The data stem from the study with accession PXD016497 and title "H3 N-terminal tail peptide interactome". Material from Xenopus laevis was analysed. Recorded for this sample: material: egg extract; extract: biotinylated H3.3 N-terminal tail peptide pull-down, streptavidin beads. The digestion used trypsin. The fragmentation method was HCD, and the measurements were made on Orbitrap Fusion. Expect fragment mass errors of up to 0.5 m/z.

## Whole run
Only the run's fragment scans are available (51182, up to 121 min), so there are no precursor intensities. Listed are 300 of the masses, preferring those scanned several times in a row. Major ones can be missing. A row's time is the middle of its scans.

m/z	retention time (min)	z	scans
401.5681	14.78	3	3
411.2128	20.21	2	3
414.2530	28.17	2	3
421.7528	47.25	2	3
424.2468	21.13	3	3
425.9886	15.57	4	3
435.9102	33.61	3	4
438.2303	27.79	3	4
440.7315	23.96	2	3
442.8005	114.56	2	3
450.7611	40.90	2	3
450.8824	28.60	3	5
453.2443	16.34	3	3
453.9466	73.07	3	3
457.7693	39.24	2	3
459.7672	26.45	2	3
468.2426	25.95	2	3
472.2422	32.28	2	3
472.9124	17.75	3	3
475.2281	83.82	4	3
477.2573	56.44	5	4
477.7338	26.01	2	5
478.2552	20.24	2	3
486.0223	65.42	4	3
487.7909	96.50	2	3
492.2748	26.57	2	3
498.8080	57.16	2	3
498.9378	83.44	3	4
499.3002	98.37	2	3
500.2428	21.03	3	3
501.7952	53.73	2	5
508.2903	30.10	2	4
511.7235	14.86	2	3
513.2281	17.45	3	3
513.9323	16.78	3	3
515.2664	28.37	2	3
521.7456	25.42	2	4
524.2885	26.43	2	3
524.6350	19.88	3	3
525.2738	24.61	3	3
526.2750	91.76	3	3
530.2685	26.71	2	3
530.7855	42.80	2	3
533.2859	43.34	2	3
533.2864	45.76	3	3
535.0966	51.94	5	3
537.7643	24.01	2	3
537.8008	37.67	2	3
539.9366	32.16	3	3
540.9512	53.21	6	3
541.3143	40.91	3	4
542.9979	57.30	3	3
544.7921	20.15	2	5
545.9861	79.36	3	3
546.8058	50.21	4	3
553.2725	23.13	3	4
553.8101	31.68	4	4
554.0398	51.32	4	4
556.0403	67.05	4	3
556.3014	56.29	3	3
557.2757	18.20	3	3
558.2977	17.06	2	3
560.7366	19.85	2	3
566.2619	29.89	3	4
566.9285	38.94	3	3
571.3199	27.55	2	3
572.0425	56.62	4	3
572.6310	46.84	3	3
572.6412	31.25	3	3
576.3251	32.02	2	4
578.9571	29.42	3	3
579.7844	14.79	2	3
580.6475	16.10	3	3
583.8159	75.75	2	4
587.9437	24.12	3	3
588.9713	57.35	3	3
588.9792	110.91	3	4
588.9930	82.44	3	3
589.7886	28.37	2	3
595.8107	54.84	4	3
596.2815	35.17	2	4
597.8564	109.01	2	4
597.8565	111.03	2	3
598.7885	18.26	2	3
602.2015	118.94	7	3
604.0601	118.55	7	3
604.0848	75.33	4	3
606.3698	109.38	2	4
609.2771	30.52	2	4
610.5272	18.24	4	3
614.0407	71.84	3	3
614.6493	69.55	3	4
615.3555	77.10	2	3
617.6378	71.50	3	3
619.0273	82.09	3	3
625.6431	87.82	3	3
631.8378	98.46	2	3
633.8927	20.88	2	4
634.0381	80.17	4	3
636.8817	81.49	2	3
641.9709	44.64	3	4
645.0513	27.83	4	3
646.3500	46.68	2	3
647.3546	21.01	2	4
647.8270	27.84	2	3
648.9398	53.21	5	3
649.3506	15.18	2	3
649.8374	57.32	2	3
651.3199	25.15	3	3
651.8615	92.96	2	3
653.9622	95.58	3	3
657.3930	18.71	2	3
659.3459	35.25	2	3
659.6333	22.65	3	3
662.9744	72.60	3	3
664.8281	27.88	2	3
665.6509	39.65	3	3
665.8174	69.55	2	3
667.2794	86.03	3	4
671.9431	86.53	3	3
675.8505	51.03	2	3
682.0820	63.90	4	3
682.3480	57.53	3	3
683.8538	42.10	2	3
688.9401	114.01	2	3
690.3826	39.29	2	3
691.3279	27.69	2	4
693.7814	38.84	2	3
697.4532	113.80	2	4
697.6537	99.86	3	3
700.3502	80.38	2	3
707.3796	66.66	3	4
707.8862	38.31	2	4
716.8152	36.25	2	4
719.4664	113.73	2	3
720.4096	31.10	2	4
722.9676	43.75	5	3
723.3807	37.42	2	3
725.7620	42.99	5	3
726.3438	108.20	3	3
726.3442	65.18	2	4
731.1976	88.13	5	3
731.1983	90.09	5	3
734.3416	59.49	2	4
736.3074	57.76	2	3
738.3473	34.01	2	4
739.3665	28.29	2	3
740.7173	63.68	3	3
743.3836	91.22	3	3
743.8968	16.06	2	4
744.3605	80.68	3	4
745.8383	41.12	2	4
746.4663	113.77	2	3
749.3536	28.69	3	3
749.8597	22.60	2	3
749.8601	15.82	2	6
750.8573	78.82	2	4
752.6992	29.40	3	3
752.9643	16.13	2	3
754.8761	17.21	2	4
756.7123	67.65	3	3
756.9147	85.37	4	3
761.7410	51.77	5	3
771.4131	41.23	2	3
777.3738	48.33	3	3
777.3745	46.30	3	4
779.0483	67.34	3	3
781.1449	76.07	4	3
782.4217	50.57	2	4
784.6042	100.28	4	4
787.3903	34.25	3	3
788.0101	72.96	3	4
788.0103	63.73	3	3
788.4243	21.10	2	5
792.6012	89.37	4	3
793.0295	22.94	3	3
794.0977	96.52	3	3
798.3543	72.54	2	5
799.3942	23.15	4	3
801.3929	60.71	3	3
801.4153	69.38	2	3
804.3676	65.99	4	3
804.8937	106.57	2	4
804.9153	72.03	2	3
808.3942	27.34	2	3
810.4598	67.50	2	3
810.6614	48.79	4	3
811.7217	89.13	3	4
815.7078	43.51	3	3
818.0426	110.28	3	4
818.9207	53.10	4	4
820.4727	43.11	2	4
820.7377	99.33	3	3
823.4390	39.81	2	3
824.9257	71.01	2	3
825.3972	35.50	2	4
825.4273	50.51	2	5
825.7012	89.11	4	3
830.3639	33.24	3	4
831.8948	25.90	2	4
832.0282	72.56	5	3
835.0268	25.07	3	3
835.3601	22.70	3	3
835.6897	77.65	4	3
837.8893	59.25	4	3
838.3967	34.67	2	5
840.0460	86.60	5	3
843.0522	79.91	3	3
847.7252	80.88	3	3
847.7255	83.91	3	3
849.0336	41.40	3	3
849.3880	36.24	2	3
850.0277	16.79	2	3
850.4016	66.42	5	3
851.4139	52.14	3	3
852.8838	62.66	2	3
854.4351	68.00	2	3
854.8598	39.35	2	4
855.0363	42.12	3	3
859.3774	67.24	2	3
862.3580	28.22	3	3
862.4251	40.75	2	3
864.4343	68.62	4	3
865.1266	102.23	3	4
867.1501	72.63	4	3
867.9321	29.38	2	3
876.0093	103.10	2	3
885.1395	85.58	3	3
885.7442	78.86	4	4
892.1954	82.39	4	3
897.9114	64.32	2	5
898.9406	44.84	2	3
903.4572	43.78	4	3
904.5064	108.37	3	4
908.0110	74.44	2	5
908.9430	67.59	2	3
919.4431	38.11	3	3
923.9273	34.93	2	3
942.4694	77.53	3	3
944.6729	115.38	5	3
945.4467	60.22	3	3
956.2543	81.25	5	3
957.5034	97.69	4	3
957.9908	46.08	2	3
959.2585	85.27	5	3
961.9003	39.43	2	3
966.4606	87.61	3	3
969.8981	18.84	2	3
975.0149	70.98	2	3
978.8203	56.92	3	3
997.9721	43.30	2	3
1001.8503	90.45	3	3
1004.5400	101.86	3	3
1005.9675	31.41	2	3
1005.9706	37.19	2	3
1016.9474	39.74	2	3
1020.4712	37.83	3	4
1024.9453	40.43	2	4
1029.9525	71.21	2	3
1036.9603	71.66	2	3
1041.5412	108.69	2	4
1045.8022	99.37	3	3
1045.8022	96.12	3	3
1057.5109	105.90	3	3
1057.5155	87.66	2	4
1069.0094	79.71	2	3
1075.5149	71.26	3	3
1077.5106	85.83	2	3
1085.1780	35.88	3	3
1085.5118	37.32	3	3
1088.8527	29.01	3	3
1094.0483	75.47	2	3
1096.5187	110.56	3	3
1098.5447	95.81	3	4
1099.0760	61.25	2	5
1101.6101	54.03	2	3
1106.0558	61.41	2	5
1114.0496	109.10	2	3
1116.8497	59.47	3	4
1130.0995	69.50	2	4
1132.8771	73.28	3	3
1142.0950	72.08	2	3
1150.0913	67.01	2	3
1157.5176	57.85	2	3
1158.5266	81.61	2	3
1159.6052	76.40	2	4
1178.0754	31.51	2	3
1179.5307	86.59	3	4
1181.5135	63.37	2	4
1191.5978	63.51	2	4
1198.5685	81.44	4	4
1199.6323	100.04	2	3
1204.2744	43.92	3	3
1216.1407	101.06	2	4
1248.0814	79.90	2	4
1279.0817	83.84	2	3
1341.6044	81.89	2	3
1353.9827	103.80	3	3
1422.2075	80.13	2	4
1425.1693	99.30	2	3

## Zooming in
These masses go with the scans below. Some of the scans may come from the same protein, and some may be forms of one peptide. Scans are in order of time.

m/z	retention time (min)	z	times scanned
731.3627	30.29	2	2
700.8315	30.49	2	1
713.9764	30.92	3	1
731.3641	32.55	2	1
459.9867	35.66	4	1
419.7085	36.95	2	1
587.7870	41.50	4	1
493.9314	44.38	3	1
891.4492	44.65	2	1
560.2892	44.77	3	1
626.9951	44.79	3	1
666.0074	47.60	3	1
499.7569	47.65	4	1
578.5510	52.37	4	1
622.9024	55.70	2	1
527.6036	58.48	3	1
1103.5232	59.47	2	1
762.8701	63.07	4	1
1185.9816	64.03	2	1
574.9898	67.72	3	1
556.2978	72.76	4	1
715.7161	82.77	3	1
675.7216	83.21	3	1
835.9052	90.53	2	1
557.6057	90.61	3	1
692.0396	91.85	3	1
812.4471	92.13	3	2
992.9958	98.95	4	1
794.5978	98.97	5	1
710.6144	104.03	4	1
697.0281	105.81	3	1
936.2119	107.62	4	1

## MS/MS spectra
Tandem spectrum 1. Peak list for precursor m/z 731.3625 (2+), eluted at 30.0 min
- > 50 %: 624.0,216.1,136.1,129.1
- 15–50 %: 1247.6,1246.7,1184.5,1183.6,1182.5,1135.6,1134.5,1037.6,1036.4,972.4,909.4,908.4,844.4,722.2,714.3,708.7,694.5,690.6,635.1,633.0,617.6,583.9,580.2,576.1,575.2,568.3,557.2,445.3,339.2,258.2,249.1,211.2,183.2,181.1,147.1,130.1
Matched peaks: y1 at 147.1, y4 at 445.3, y8 at 908.4, y9 at 1036.4, y10^2+ at 575.2, y11 at 1246.7, y11^2+ at 624.0, b2 at 216.1, y1-18 at 129.1, y2-17 at 258.2, p-18^2+ at 722.2, y8 isotope at 909.4
First choice: SQPLQAM[+15.9949]NMGLQK
Confidence in the match: 95%
Also possible: none
Protein: Clathrin interactor 1 S homeolog (clint1.S, Q63ZU4)

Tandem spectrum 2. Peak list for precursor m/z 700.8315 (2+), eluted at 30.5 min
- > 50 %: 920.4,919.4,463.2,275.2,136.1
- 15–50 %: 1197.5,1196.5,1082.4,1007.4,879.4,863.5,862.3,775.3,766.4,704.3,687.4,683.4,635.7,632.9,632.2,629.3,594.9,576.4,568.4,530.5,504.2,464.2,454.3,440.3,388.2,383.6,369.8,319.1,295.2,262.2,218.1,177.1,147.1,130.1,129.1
Matched peaks: y5 at 463.2, y6 at 576.4, y7 at 704.3, y8 at 775.3, y8^2+ at 388.2, y9 at 862.3, y10 at 919.4, y13 at 1196.5, a2 at 177.1, y2 or b3 at 262.2, b4 or y3 at 319.1, y11 or b12 at 1082.4, imm. Y at 136.1, y9 isotope at 863.5, y10 isotope at 920.4, y13 isotope at 1197.5
First choice: GFGGYGSAQLGSGSR
Confidence in the match: 99%
Also possible: none
Protein: a variant or close relative of MGC131089 protein (myef2.L, Q32NK0)

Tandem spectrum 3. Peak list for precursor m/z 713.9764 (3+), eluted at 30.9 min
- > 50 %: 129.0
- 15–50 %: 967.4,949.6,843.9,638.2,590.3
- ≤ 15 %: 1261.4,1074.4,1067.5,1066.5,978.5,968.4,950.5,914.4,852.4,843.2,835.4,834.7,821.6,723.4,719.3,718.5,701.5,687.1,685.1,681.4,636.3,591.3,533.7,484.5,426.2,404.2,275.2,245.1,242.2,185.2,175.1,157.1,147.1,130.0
Matched peaks: y1 at 175.1, y5 at 636.3, y6 at 723.4, y7 at 852.4, y8 at 967.4, y8^2+ at 484.5, y9 at 1066.5, y9^2+ at 533.7, y14^2+ at 821.6, y16^2+ at 914.4, y17^2+ at 978.5, y18^3+ at 685.1, b2 at 185.2, b7 at 701.5, b10 at 1074.4, y9 isotope at 1067.5
First choice: SPEGQAMDEEVDESGEFKR
Confidence in the match: 99%
Also possible: none
Protein: LOC100037176 protein (LOC100037176, A2VD69)

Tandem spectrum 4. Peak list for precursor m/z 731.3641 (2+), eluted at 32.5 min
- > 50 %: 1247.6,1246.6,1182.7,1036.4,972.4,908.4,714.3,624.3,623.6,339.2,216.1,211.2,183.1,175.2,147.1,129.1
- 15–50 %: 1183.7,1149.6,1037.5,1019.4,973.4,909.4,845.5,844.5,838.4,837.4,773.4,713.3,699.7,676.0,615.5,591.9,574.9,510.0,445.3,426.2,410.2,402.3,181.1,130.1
Same precursor as scan 1, but 3 min later. A modification may sit on another residue here, which would move the fragments between the two sites. The peaks in common include that scan's b2, y1, y4, y8, y9 and y11.
Matched peaks: y1 at 147.1, y4 at 445.3, y7 at 837.4, y8 at 908.4, y9 at 1036.4, y10 at 1149.6, y11 at 1246.6, b2 at 216.1, b4 at 426.2, y1-18 at 129.1, y8 isotope at 909.4, y9 isotope at 1037.5, y11 isotope at 1247.6
First choice: SQPLQAMNM[+15.9949]GLQK
Confidence in the match: 70%
Also possible: SQPLQAM[+15.9949]NMGLQK, 25%
These differ only in where the modification sits.
Protein: Clathrin interactor 1 S homeolog (clint1.S, Q63ZU4)

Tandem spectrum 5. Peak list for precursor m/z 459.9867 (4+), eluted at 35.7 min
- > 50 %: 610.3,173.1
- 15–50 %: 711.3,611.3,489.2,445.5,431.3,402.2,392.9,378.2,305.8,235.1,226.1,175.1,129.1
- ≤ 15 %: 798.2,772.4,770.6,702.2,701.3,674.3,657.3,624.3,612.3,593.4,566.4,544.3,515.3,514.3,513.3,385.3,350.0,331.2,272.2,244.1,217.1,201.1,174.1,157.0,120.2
Matched peaks: y1 at 175.1, y2 at 272.2, y3 at 385.3, y5 at 610.3, y5^2+ at 305.8, y6 at 711.3, y12^2+ at 702.2, y13^2+ at 770.6, b2 at 201.1, y1-18 at 157.0, a2 at 173.1, y4 or y9^2+ at 513.3, imm. F at 120.2, y5 isotope at 611.3
First choice: SLPHDDFADKTPQLPR
Confidence in the match: 99%
Also possible: none
Protein: a variant or close relative of MGC131089 protein (myef2.L, Q32NK0)

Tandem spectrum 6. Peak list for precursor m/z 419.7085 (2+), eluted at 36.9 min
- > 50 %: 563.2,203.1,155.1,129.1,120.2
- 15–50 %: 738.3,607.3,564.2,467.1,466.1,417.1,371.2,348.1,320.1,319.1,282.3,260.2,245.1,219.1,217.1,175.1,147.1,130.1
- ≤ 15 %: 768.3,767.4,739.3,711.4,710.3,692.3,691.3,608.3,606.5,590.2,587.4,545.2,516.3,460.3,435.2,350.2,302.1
Matched peaks: y1 at 147.1, y3 at 319.1, y4 at 466.1, y5 at 563.2, y5^2+ at 282.3, y6 at 710.3, y7 at 767.4, y2-17 at 245.1, y3-17 at 302.1, y5-18 at 545.2, b2 or y1-18 at 129.1, imm. F at 120.2, y4 isotope at 467.1, y5 isotope at 564.2, y7 isotope at 768.3
First choice: AGFPFGDK
Confidence in the match: 99%
Also possible: none
Protein: Clathrin interactor 1 S homeolog (clint1.S, Q63ZU4)

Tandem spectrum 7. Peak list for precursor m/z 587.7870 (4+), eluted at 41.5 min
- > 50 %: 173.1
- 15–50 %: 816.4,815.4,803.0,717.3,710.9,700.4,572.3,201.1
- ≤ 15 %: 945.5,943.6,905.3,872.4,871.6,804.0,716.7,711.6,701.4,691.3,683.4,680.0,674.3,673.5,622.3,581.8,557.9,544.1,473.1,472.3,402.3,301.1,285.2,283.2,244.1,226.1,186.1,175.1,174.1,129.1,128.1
Matched peaks: y3 at 402.3, y5 at 572.3, y6 at 700.4, y7 at 815.4, y8 at 943.6, y8^2+ at 472.3, y10^2+ at 557.9, y11^2+ at 622.3, y12^2+ at 680.0, y14^2+ at 803.0, y15^2+ at 871.6, y18^3+ at 716.7, b2 at 201.1, y6-17 at 683.4, a2 at 173.1, y6 isotope at 701.4
First choice: SLENYHFVDENGKDQGINIR
Confidence in the match: 99%
Also possible: none
Protein: Clathrin interactor 1 S homeolog (clint1.S, Q63ZU4)

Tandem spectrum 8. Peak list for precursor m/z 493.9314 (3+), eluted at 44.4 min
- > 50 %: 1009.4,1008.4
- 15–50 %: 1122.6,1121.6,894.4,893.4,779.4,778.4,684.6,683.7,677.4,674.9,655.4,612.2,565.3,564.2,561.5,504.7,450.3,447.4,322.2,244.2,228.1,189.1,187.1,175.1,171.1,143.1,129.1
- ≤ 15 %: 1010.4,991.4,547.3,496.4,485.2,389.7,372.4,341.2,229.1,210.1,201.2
Matched peaks: y1 at 175.1, y2 at 322.2, y3 at 450.3, y4 at 564.2, y5 at 677.4, y6 at 778.4, y6^2+ at 389.7, y7 at 893.4, y7^2+ at 447.4, y8 at 1008.4, y8^2+ at 504.7, y9 at 1121.6, y9^2+ at 561.5, y10^2+ at 612.2, y11^2+ at 655.4, y12^2+ at 683.7, b2 at 171.1, y4-17 at 547.3, y12-18^2+ at 674.9, b4-18 at 341.2, a2 at 143.1, y4 isotope at 565.3, y6 isotope at 779.4, y7 isotope at 894.4, y8 isotope at 1009.4, y9 isotope at 1122.6
First choice: IGSTIDDTINKFR
Confidence in the match: 99%
Also possible: none
Protein: Clathrin interactor 1 S homeolog (clint1.S, Q63ZU4)

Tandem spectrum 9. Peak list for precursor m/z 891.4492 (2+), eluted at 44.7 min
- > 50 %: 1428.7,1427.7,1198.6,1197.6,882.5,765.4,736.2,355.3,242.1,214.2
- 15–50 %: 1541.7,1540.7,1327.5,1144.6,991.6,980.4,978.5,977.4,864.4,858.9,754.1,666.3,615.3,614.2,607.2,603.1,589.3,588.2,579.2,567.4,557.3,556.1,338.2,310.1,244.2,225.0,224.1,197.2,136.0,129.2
Matched peaks: y6 at 607.2, y7 at 736.2, y8 at 864.4, y9 at 977.4, y11 at 1197.6, y13 at 1427.7, y14 at 1540.7, b2 at 242.1, b3 at 355.3, y1-18 at 129.2, b2-18 at 224.1, b3-17 at 338.2, a2 at 214.2, p-18^2+ at 882.5, imm. Y at 136.0, y9 isotope at 978.5, y11 isotope at 1198.6, y13 isotope at 1428.7, y14 isotope at 1541.7
First choice: QLITEGYLQESSGQTK
Confidence in the match: 90%
Also possible: none
Protein: Bifunctional 3'-5' exonuclease/ATP-dependent helicase WRN (wrn, O93530)

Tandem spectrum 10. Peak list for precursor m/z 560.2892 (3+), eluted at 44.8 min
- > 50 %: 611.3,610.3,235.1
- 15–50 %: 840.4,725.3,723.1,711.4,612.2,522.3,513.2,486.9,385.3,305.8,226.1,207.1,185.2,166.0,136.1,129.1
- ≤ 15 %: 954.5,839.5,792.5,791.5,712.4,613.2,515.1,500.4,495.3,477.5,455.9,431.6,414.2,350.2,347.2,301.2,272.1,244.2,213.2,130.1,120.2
Matched peaks: y2 at 272.1, y3 at 385.3, y4 at 513.2, y5 at 610.3, y5^2+ at 305.8, y6 at 711.4, y7 at 839.5, y8 at 954.5, y12^2+ at 723.1, y13^2+ at 791.5, b2 at 235.1, b3 at 350.2, b6 at 725.3, b7 at 840.4, y4-18 at 495.3, a2 at 207.1, y5 isotope at 611.3, y6 isotope at 712.4
First choice: PHDDFIDKTPQLPR
Confidence in the match: 99%
Also possible: none
Protein: MGC131089 protein (myef2.L, Q32NK0)

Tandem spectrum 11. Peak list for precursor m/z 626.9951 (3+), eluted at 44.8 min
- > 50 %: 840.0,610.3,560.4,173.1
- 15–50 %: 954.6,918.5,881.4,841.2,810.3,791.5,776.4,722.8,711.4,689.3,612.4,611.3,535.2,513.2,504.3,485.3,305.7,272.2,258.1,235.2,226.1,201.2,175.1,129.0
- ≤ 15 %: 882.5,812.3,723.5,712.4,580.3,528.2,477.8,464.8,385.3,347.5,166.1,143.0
Compared with scan 10, the neutral mass is about 200.12 Da heavier. Shared peaks include that scan's y3, y4, y5, y5^2+, y6, y8, y12^2+ and y13^2+.
Matched peaks: y1 at 175.1, y2 at 272.2, y3 at 385.3, y4 at 513.2, y5 at 610.3, y5^2+ at 305.7, y6 at 711.4, y8 at 954.6, y8^2+ at 477.8, y12^2+ at 722.8, y13^2+ at 791.5, y13^3+ at 528.2, y14^2+ at 840.0, y14^3+ at 560.4, b2 at 201.2, b7 at 812.3, a2 at 173.1, y5 isotope at 611.3, y6 isotope at 712.4
First choice: SLPHDDFIDKTPQLPR
Confidence in the match: 99%
Also possible: none
Protein: MGC131089 protein (myef2.L, Q32NK0)

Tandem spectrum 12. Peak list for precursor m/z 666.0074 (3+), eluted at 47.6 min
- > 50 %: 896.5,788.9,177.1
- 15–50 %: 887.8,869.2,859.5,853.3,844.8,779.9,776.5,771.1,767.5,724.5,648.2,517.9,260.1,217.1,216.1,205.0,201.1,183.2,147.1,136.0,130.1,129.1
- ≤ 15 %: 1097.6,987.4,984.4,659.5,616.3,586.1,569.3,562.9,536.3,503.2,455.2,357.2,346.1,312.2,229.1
Matched peaks: y1 at 147.1, y2 at 260.1, y4 at 503.2, y7 at 859.5, y8 at 987.4, y12^2+ at 724.5, y13^2+ at 788.9, y14^2+ at 853.3, b2 at 205.0, b15^2+ at 869.2, y1-18 at 129.1, y3-18 at 357.2, y13-18^2+ at 779.9, a2 at 177.1, b10^2+ or y14^3+ at 569.3, y5 or y10^2+ at 616.3, y15^2+ or b8 at 896.5
First choice: GFSQESEMLKDQIKDLK
Confidence in the match: 99%
Also possible: none
Protein: LOC100037176 protein (LOC100037176, A2VD69)

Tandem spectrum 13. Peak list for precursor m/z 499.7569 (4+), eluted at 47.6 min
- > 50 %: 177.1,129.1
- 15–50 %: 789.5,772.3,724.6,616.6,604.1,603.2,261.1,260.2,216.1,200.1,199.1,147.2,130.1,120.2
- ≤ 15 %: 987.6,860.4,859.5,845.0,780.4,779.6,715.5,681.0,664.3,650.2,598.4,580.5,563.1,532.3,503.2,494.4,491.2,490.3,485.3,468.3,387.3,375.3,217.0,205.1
The same neutral mass as scan 12, in a different charge state and at about the same time. Recurring here: scan 12's b2, y1, y2, y4, y7, y8 and y12^2+.
Matched peaks: y1 at 147.2, y2 at 260.2, y3 at 375.3, y4 at 503.2, y7 at 859.5, y8 at 987.6, y8^2+ at 494.4, y10^2+ at 616.6, y11^2+ at 681.0, y12^2+ at 724.6, b2 at 205.1, y1-18 at 129.1, y12-18^2+ at 715.5, b5-17 at 532.3, a2 at 177.1, y4-18 or y8-18^2+ at 485.3, y5-18 or y15^3+ at 598.4, imm. F at 120.2, y7 isotope at 860.4
First choice: GFSQESEMLKDQIKDLK
Confidence in the match: 99%
Also possible: none
Protein: LOC100037176 protein (LOC100037176, A2VD69)

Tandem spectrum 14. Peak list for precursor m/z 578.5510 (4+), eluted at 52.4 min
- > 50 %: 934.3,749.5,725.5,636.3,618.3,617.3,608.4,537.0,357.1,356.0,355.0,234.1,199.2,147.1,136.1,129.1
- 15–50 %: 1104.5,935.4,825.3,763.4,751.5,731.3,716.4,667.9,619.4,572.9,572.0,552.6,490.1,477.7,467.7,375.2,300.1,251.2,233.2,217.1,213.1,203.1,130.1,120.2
Matched peaks: y1 at 147.1, y2 at 234.1, y9 at 934.3, y9^2+ at 467.7, y11 at 1104.5, y11^2+ at 552.6, y12^2+ at 617.3, y13^2+ at 667.9, y14^2+ at 725.5, b6 at 636.3, b7 at 749.5, b7^2+ at 375.2, b16^2+ at 825.3, y1-18 at 129.1, b6-18 at 618.3, y9 isotope at 935.4
First choice: QGHTLVLLDTEGLGDVEKGDSK
Confidence in the match: 99%
Also possible: none
Protein: LOC100037176 protein (LOC100037176, A2VD69)

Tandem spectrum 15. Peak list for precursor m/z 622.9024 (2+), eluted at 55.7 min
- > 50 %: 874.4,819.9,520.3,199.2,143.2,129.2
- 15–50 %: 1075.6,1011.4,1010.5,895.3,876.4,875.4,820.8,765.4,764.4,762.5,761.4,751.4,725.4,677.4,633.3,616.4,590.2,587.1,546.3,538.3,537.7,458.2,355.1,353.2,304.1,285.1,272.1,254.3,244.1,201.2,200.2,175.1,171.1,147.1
Matched peaks: y1 at 147.1, y4 at 520.3, y5 at 633.3, y6 at 761.4, y7 at 874.4, y9^2+ at 537.7, b2 at 171.1, b3 at 272.1, b7 at 725.4, b4-18 at 353.2, a2 at 143.2, a3 at 244.1
First choice: AVTVLKLPYLK
Confidence in the match: 99%
Also possible: none
Protein: Gem-associated protein 5-like isoform X1 (LOC108710817, A0A8J1MKQ4)

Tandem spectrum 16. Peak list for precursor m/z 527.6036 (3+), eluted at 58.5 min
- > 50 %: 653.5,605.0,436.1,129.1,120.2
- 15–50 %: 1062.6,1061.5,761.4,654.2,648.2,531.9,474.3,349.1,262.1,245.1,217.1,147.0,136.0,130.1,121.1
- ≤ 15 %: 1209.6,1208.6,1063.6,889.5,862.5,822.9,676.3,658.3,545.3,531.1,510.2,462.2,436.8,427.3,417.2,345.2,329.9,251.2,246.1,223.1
Against scan 6, this peptide measures about 742.39 Da heavier. The peaks in common include scan 6's y1. Moved by the same mass, divided by the ion's charge: that scan's y3 to 1061.5 (y10 here), y4 to 1208.6 (y11 here), y5^2+ to 653.5 (y12^2+ here).
Matched peaks: y1 at 147.0, y2 at 262.1, y3 at 349.1, y4 at 462.2, y6 at 648.2, y7 at 761.4, y8 at 889.5, y10 at 1061.5, y10^2+ at 531.1, y11 at 1208.6, y11^2+ at 605.0, y12^2+ at 653.5, y12^3+ at 436.1, y2-17 at 245.1, a4 at 345.2, b2 or y1-18 at 129.1, imm. F at 120.2, y11 isotope at 1209.6
First choice: AGFPFGDKLGEISDK
Confidence in the match: 99%
Also possible: none
Protein: Clathrin interactor 1 S homeolog (clint1.S, Q63ZU4)

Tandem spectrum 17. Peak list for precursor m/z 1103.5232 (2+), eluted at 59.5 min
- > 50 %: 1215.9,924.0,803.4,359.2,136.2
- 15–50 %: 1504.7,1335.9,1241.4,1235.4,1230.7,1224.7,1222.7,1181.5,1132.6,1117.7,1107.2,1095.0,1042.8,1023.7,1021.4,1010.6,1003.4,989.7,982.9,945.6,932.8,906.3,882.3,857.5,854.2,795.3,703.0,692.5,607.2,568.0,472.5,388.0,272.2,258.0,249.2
Matched peaks: y2 at 272.2, y4 at 472.5, y7 at 803.4, y11 at 1230.7, y3 or b3 at 359.2, imm. Y at 136.2
First choice: MNLSEQSWNQGQPAYISPR
Confidence in the match: 90%
Also possible: none
Protein: Protein CASC3 (casc3.S, A0A8J1LVW0)

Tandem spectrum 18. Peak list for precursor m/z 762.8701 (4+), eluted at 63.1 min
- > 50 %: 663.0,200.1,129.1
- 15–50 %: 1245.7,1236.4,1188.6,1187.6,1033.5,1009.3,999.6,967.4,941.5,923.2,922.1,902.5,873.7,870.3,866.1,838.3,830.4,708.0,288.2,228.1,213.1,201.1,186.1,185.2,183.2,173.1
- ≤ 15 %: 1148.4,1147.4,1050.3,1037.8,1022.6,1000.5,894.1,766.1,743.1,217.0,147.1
Matched peaks: y1 at 147.1, y9 at 1050.3, y10 at 1187.6, y12^2+ at 708.0, y14^2+ at 838.3, y15^2+ at 902.5, y16^2+ at 967.4, y24^3+ at 941.5, b2 at 228.1, y1-18 at 129.1, y9-17 at 1033.5, y22-18^3+ at 873.7, b8-17 at 870.3, b15-18^2+ at 866.1, a2 at 200.1, b21^3+ or y21^3+ at 830.4, y10 isotope at 1188.6
First choice: NIGKFPTETQEEFLNIHQECEIEATK
Confidence in the match: 90%
Also possible: none
Protein: LOC100037176 protein (LOC100037176, A2VD69)

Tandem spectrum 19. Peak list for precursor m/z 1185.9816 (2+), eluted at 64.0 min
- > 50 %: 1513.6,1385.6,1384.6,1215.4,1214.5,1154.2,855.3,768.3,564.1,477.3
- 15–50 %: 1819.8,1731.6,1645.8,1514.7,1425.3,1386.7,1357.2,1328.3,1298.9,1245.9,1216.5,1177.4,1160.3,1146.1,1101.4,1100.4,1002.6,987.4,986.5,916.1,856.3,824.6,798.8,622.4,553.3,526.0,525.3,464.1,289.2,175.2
Matched peaks: y1 at 175.2, y2 at 289.2, y4 at 477.3, y5 at 564.1, y7 at 768.3, y8 at 855.3, y9 at 986.5, y10 at 1100.4, y11 at 1214.5, y13 at 1384.6, y14 at 1513.6, y16 at 1731.6, b6 at 553.3, b10 at 987.4, b7-18 at 622.4, p-18^2+ at 1177.4, y8 isotope at 856.3, y10 isotope at 1101.4, y13 isotope at 1385.6, y14 isotope at 1514.7
First choice: MGGSGYSSMEGINNMSGFSGMNR
Confidence in the match: 99%
Also possible: none
Protein: a variant or close relative of MGC131089 protein (myef2.L, Q32NK0)

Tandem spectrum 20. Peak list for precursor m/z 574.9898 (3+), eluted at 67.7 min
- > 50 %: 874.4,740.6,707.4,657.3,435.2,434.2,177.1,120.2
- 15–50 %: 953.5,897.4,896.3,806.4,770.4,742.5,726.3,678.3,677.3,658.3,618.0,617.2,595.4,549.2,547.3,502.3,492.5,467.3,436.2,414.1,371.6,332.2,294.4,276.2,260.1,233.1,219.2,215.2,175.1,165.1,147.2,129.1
Matched peaks: y1 at 147.2, y6 at 707.4, y7 at 806.4, y8 at 953.5, b2 at 129.1, b7 at 657.3, b8 at 770.4, y2-18 at 276.2, imm. F at 120.2, b7 isotope at 658.3
First choice: AGRLGTTIFVANLDFK
Confidence in the match: 95%
Also possible: none
Protein: MGC131089 protein (myef2.L, Q32NK0)

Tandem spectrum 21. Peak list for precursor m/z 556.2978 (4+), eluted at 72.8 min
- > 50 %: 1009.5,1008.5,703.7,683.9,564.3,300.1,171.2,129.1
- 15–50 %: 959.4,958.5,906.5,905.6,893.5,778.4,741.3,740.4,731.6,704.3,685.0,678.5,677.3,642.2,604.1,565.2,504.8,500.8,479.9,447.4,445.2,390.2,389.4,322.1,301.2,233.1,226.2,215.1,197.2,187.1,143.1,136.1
Against scan 8, the neutral mass is about 742.39 Da heavier. The peaks in common include that scan's y4, y5, y6, y7, y7^2+, y8, y8^2+ and y12^2+.
Matched peaks: y2 at 322.1, y4 at 564.3, y5 at 677.3, y6 at 778.4, y7 at 893.5, y7^2+ at 447.4, y8 at 1008.5, y8^2+ at 504.8, y12^2+ at 683.9, y13^2+ at 740.4, y16^2+ at 905.6, y16^3+ at 604.1, y19^3+ at 703.7, b2 at 171.2, b3 at 300.1, b10^2+ at 500.8, y13-18^2+ at 731.6, a2 at 143.1, y8 isotope at 1009.5
First choice: LGEISDKIGSTIDDTINKFR
Confidence in the match: 99%
Also possible: none
Protein: Clathrin interactor 1 S homeolog (clint1.S, Q63ZU4)

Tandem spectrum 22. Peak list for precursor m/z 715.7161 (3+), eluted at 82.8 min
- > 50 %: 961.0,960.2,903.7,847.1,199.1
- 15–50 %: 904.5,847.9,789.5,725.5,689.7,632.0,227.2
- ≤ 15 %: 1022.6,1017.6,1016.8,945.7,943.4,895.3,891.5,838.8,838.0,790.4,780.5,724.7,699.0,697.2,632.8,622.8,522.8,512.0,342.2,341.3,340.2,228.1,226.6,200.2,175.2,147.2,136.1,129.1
Matched peaks: y1 at 175.2, y9 at 943.4, y10^2+ at 522.8, y12^2+ at 632.0, y13^2+ at 689.7, y14^2+ at 724.7, y15^2+ at 789.5, y16^2+ at 847.1, y17^2+ at 903.7, y18^2+ at 960.2, y19^2+ at 1016.8, b2 at 227.2, b3 at 340.2, y12-18^2+ at 622.8, y16-18^2+ at 838.0, a2 at 199.1
First choice: IIILDEADSMTSAAQAALRR
Confidence in the match: 99%
Also possible: none
Protein: Replication factor C subunit 4 (rfc4.L, Q76LD2)

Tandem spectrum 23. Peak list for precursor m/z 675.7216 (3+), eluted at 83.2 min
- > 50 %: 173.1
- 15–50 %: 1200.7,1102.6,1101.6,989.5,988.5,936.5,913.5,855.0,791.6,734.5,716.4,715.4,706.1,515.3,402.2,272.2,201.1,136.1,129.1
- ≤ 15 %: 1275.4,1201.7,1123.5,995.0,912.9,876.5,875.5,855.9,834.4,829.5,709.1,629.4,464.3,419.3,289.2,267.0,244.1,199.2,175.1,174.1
Matched peaks: y1 at 175.1, y2 at 272.2, y3 at 419.3, y7 at 875.5, y8 at 988.5, y9 at 1101.6, y10 at 1200.7, y12^2+ at 706.1, y13^2+ at 734.5, y14^2+ at 791.6, y17^2+ at 912.9, b2 at 201.1, y3-17 at 402.2, y5-17 at 629.4, a2 at 173.1, y8 isotope at 989.5, y9 isotope at 1102.6, y10 isotope at 1201.7
First choice: TVSGVNGPLVILDNVKFPR
Confidence in the match: 99%
Also possible: none
Protein: Vacuolar proton pump subunit B (atp6v1b2.S, Q7ZTJ4)

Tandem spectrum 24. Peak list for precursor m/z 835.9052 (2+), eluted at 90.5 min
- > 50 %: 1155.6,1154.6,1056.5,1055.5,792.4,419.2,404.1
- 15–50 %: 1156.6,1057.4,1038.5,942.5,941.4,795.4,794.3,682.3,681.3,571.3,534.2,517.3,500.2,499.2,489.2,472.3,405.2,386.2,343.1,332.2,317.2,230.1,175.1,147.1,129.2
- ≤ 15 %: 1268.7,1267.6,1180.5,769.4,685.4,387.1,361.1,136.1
Matched peaks: y1 at 147.1, y3 at 332.2, y4 at 419.2, y5 at 534.2, y6 at 681.3, y7 at 794.3, y8 at 941.4, y9 at 1055.5, y10 at 1154.6, y11 at 1267.6, y14^2+ at 792.4, b2 at 175.1, b4 at 404.1, b5 at 517.3, y1-18 at 129.2, y9-17 at 1038.5, b4-18 at 386.2, b5-18 at 499.2, b5-17 at 500.2, a5 at 489.2, b4 isotope at 405.2, y6 isotope at 682.3, y10 isotope at 1155.6
First choice: SSNDLVNFLFDSGQK
Confidence in the match: 99%
Also possible: none
Protein: Clathrin interactor 1 S homeolog (clint1.S, Q63ZU4)

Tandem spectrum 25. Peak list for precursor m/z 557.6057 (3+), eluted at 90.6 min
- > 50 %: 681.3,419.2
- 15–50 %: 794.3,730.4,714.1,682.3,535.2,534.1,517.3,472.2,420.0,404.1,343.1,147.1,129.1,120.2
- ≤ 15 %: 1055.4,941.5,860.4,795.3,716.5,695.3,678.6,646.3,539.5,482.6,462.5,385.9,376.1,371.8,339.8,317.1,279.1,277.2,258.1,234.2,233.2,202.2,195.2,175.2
Same neutral mass as scan 24, in a different charge state and at about the same time. The peaks in common include scan 24's b5, y1, y4, y5, y6, y7, y8 and y9.
Matched peaks: y1 at 147.1, y4 at 419.2, y5 at 534.1, y6 at 681.3, y7 at 794.3, y8 at 941.5, y9 at 1055.4, b2 at 175.2, b4 at 404.1, b5 at 517.3, b7 at 730.4, y1-18 at 129.1, y2-17 at 258.1, a4 at 376.1, y4 isotope at 420.0, y5 isotope at 535.2, y6 isotope at 682.3, y7 isotope at 795.3
First choice: SSNDLVNFLFDSGQK
Confidence in the match: 99%
Also possible: none
Protein: Clathrin interactor 1 S homeolog (clint1.S, Q63ZU4)

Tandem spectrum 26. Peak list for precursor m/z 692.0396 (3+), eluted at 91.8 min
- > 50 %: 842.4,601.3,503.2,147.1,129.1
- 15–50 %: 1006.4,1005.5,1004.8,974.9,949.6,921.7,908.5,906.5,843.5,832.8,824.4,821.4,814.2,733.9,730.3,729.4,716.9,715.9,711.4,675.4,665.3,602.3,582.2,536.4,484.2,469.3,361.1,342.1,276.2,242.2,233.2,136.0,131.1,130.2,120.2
Matched peaks: y1 at 147.1, y2 at 276.2, y4 at 536.4, y7 at 821.4, y8 at 908.5, y9 at 1005.5, y9^2+ at 503.2, b4 at 469.3, b5 at 582.2, b6 at 729.4, b7 at 842.4, y1-18 at 129.1, b6-18 at 711.4, b7-18 at 824.4, imm. F at 120.2
First choice: MIHSLFLINPSGDIFLEK
Confidence in the match: 99%
Also possible: none
Protein: Adaptor related protein complex 3 subunit mu 2 S homeolog (ap3m2.S, Q5PPX3)

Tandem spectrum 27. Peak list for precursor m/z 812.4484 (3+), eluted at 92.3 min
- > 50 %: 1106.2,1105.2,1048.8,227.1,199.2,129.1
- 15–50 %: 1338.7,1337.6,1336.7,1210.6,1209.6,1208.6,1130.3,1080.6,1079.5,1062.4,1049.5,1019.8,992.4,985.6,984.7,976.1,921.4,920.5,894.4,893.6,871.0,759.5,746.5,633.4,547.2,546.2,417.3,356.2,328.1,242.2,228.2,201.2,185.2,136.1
Matched peaks: y4 at 417.3, y5 at 546.2, y7 at 746.5, y8 at 893.6, y9 at 992.4, y10 at 1079.5, y11 at 1208.6, y12 at 1336.7, y16^2+ at 871.0, y17^2+ at 920.5, y19^2+ at 984.7, y20^2+ at 1019.8, y21^2+ at 1048.8, y22^2+ at 1105.2, b2 at 227.1, y10-17 at 1062.4, a2 at 199.2, imm. Y at 136.1, y8 isotope at 894.4, y10 isotope at 1080.6, y11 isotope at 1209.6, y12 isotope at 1337.6
First choice: LLLGAGAVAYAVKESVFTVEGGQR
Confidence in the match: 99%
Also possible: none
Protein: Prohibitin (phb2.S, Q6DEB3)

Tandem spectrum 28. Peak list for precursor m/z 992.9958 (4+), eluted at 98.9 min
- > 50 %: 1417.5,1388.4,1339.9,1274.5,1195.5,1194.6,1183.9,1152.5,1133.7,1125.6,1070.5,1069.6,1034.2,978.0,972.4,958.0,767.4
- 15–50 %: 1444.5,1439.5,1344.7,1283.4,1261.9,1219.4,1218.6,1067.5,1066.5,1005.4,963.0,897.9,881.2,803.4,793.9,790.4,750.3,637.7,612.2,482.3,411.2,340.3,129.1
Matched peaks: y6 at 767.4, y11 at 1417.5, y17^2+ at 1034.2, y18^2+ at 1069.6, y19^2+ at 1133.7, y21^2+ at 1218.6, y22^2+ at 1283.4, y23^2+ at 1339.9, y24^2+ at 1388.4, b8 at 790.4, b10 at 1066.5, b11 at 1194.6, y1-18 at 129.1, b11 isotope at 1195.5
First choice: SRGMGTVTFEQPIEAVQAISMFNGQFLFDRPMHVK
Confidence in the match: 90%
Also possible: none
Protein: MGC131089 protein (myef2.L, Q32NK0)

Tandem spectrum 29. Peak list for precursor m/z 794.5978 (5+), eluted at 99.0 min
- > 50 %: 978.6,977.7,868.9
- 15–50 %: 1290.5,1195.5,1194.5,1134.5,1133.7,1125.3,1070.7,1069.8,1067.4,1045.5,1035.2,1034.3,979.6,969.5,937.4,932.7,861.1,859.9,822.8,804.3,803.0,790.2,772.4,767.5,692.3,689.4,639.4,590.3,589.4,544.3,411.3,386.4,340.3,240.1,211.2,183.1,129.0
Same neutral mass as scan 28, at another charge and at about the same time. Recurring here: that scan's b8, b11, y6, y17^2+, y18^2+ and y19^2+.
Matched peaks: y6 at 767.5, y16^2+ at 977.7, y17^2+ at 1034.3, y18^2+ at 1069.8, y19^2+ at 1133.7, b7 at 689.4, b8 at 790.2, b9 at 937.4, b11 at 1194.5, b15^2+ at 803.0, y1-18 at 129.0, b8-18 at 772.4, b11 isotope at 1195.5
First choice: SRGMGTVTFEQPIEAVQAISMFNGQFLFDRPMHVK
Confidence in the match: 90%
Also possible: none
Protein: MGC131089 protein (myef2.L, Q32NK0)

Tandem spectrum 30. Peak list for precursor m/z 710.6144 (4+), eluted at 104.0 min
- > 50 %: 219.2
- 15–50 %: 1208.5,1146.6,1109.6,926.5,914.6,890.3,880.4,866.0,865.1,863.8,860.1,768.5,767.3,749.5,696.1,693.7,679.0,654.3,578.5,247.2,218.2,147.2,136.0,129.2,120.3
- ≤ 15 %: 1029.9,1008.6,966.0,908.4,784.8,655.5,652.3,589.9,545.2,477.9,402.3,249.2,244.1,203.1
Matched peaks: y1 at 147.2, y2 at 218.2, y4 at 402.3, y6 at 654.3, y7 at 767.3, y8 at 880.4, y9 at 1008.6, y10 at 1109.6, y12^2+ at 693.7, y18^2+ at 1029.9, y20^2+ at 1146.6, b2 at 247.2, b15^2+ at 866.0, y1-18 at 129.2, a2 at 219.2, y7-18 or y13-17^2+ at 749.5, imm. F at 120.3, imm. Y at 136.0, y6 isotope at 655.5
First choice: VFMGLSFKDENGEYLTQLIHDLAAK
Confidence in the match: 99%
Also possible: none
Protein: LOC100037176 protein (LOC100037176, A2VD69)

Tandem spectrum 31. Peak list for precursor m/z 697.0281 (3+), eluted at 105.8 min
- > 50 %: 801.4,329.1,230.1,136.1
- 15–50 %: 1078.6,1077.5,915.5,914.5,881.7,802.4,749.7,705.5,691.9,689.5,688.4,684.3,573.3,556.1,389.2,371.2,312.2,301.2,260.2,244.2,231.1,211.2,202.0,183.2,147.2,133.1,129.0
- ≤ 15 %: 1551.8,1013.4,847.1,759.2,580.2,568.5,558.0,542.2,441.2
Matched peaks: y1 at 147.2, y2 at 260.2, y3 at 389.2, y5 at 573.3, y6 at 688.4, y7 at 801.4, y8 at 914.5, y9 at 1077.5, b2 at 230.1, b3 at 329.1, b13^2+ at 759.2, y1-18 at 129.0, y3-18 at 371.2, b13-18^2+ at 749.7, a2 at 202.0, a3 at 301.2, imm. Y at 136.1, y7 isotope at 802.4, y9 isotope at 1078.6
First choice: NDVPITEDQYLLDALELK
Confidence in the match: 99%
Also possible: none
Protein: LOC100037176 protein (LOC100037176, A2VD69)

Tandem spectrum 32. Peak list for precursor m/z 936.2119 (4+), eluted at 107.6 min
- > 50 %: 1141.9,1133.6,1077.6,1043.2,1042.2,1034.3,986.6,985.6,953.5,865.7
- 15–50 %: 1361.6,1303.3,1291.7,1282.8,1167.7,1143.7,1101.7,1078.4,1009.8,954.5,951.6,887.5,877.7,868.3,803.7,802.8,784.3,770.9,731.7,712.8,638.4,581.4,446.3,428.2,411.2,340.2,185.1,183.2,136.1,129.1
Matched peaks: y16^2+ at 985.6, y17^2+ at 1042.2, y18^2+ at 1077.6, y19^2+ at 1141.9, b5 at 446.3, b9 at 951.6, b13 at 1361.6, y1-18 at 129.1, y18-18^3+ at 712.8, b5-18 at 428.2, b11-18 at 1143.7
First choice: GMGTVTFEQPIEAVQAISMFNGQFLFDRPM[+15.9949]HVK
Confidence in the match: 50%
Also possible: GMGTVTFEQPIEAVQAISM[+15.9949]FNGQFLFDRPMHVK, 35%
These differ only in where the modification sits.
Protein: MGC131089 protein (myef2.L, Q32NK0)

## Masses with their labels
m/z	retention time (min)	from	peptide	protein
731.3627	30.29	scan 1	SQPLQAM[+15.9949]NMGLQK	clint1.S
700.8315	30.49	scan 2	GFGGYGSAQLGSGSR	a variant or close relative of myef2.L
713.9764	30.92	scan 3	SPEGQAMDEEVDESGEFKR	LOC100037176 protein (A2VD69)
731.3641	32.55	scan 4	SQPLQAMNM[+15.9949]GLQK (site uncertain)	clint1.S
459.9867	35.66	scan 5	SLPHDDFADKTPQLPR	a variant or close relative of myef2.L
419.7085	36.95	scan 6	AGFPFGDK	clint1.S
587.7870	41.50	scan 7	SLENYHFVDENGKDQGINIR	clint1.S
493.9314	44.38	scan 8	IGSTIDDTINKFR	clint1.S
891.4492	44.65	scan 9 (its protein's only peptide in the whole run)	QLITEGYLQESSGQTK	wrn (rests on one peptide)
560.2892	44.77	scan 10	PHDDFIDKTPQLPR	myef2.L
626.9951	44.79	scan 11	SLPHDDFIDKTPQLPR	myef2.L
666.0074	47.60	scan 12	GFSQESEMLKDQIKDLK	LOC100037176 protein (A2VD69)
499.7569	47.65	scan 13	GFSQESEMLKDQIKDLK	LOC100037176 protein (A2VD69)
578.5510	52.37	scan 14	QGHTLVLLDTEGLGDVEKGDSK	LOC100037176 protein (A2VD69)
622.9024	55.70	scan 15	AVTVLKLPYLK	Gem-associated protein 5-like isoform X1 (A0A8J1MKQ4)
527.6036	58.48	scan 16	AGFPFGDKLGEISDK	clint1.S
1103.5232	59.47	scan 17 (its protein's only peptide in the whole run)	MNLSEQSWNQGQPAYISPR	casc3.S (rests on one peptide)
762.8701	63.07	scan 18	NIGKFPTETQEEFLNIHQECEIEATK	LOC100037176 protein (A2VD69)
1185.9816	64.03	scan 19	MGGSGYSSMEGINNMSGFSGMNR	a variant or close relative of myef2.L
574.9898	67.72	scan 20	AGRLGTTIFVANLDFK	myef2.L
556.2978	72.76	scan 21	LGEISDKIGSTIDDTINKFR	clint1.S
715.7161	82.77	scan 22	IIILDEADSMTSAAQAALRR	rfc4.L
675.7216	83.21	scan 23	TVSGVNGPLVILDNVKFPR	atp6v1b2.S
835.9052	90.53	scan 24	SSNDLVNFLFDSGQK	clint1.S
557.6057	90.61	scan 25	SSNDLVNFLFDSGQK	clint1.S
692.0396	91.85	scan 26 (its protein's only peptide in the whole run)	MIHSLFLINPSGDIFLEK	ap3m2.S (rests on one peptide)
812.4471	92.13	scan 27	LLLGAGAVAYAVKESVFTVEGGQR	phb2.S
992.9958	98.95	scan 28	SRGMGTVTFEQPIEAVQAISMFNGQFLFDRPMHVK	myef2.L
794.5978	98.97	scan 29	SRGMGTVTFEQPIEAVQAISMFNGQFLFDRPMHVK	myef2.L
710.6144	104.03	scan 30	VFMGLSFKDENGEYLTQLIHDLAAK	LOC100037176 protein (A2VD69)
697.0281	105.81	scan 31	NDVPITEDQYLLDALELK	LOC100037176 protein (A2VD69)
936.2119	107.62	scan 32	GMGTVTFEQPIEAVQAISMFNGQFLFDRPM[+15.9949]HVK (site uncertain)	myef2.L

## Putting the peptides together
- Scans 1, 4, 6, 7, 8, 16, 21, 24 and 25: 7 peptides of Clathrin interactor 1 S homeolog (clint1.S, Q63ZU4). These scans cover residues 110-129, 193-220, 320-334 and 459-471 of its 624 residues.
- Scans 2, 5, 10, 11, 19, 20, 28, 29 and 32: 8 peptides of MGC131089 protein (myef2.L, Q32NK0) or of its close relatives.
- Scans 3, 12, 13, 14, 18, 30 and 31: 6 peptides of LOC100037176 protein (LOC100037176, A2VD69). These scans cover residues 84-105, 151-169, 188-205, 339-389 and 562-578 of its 611 residues.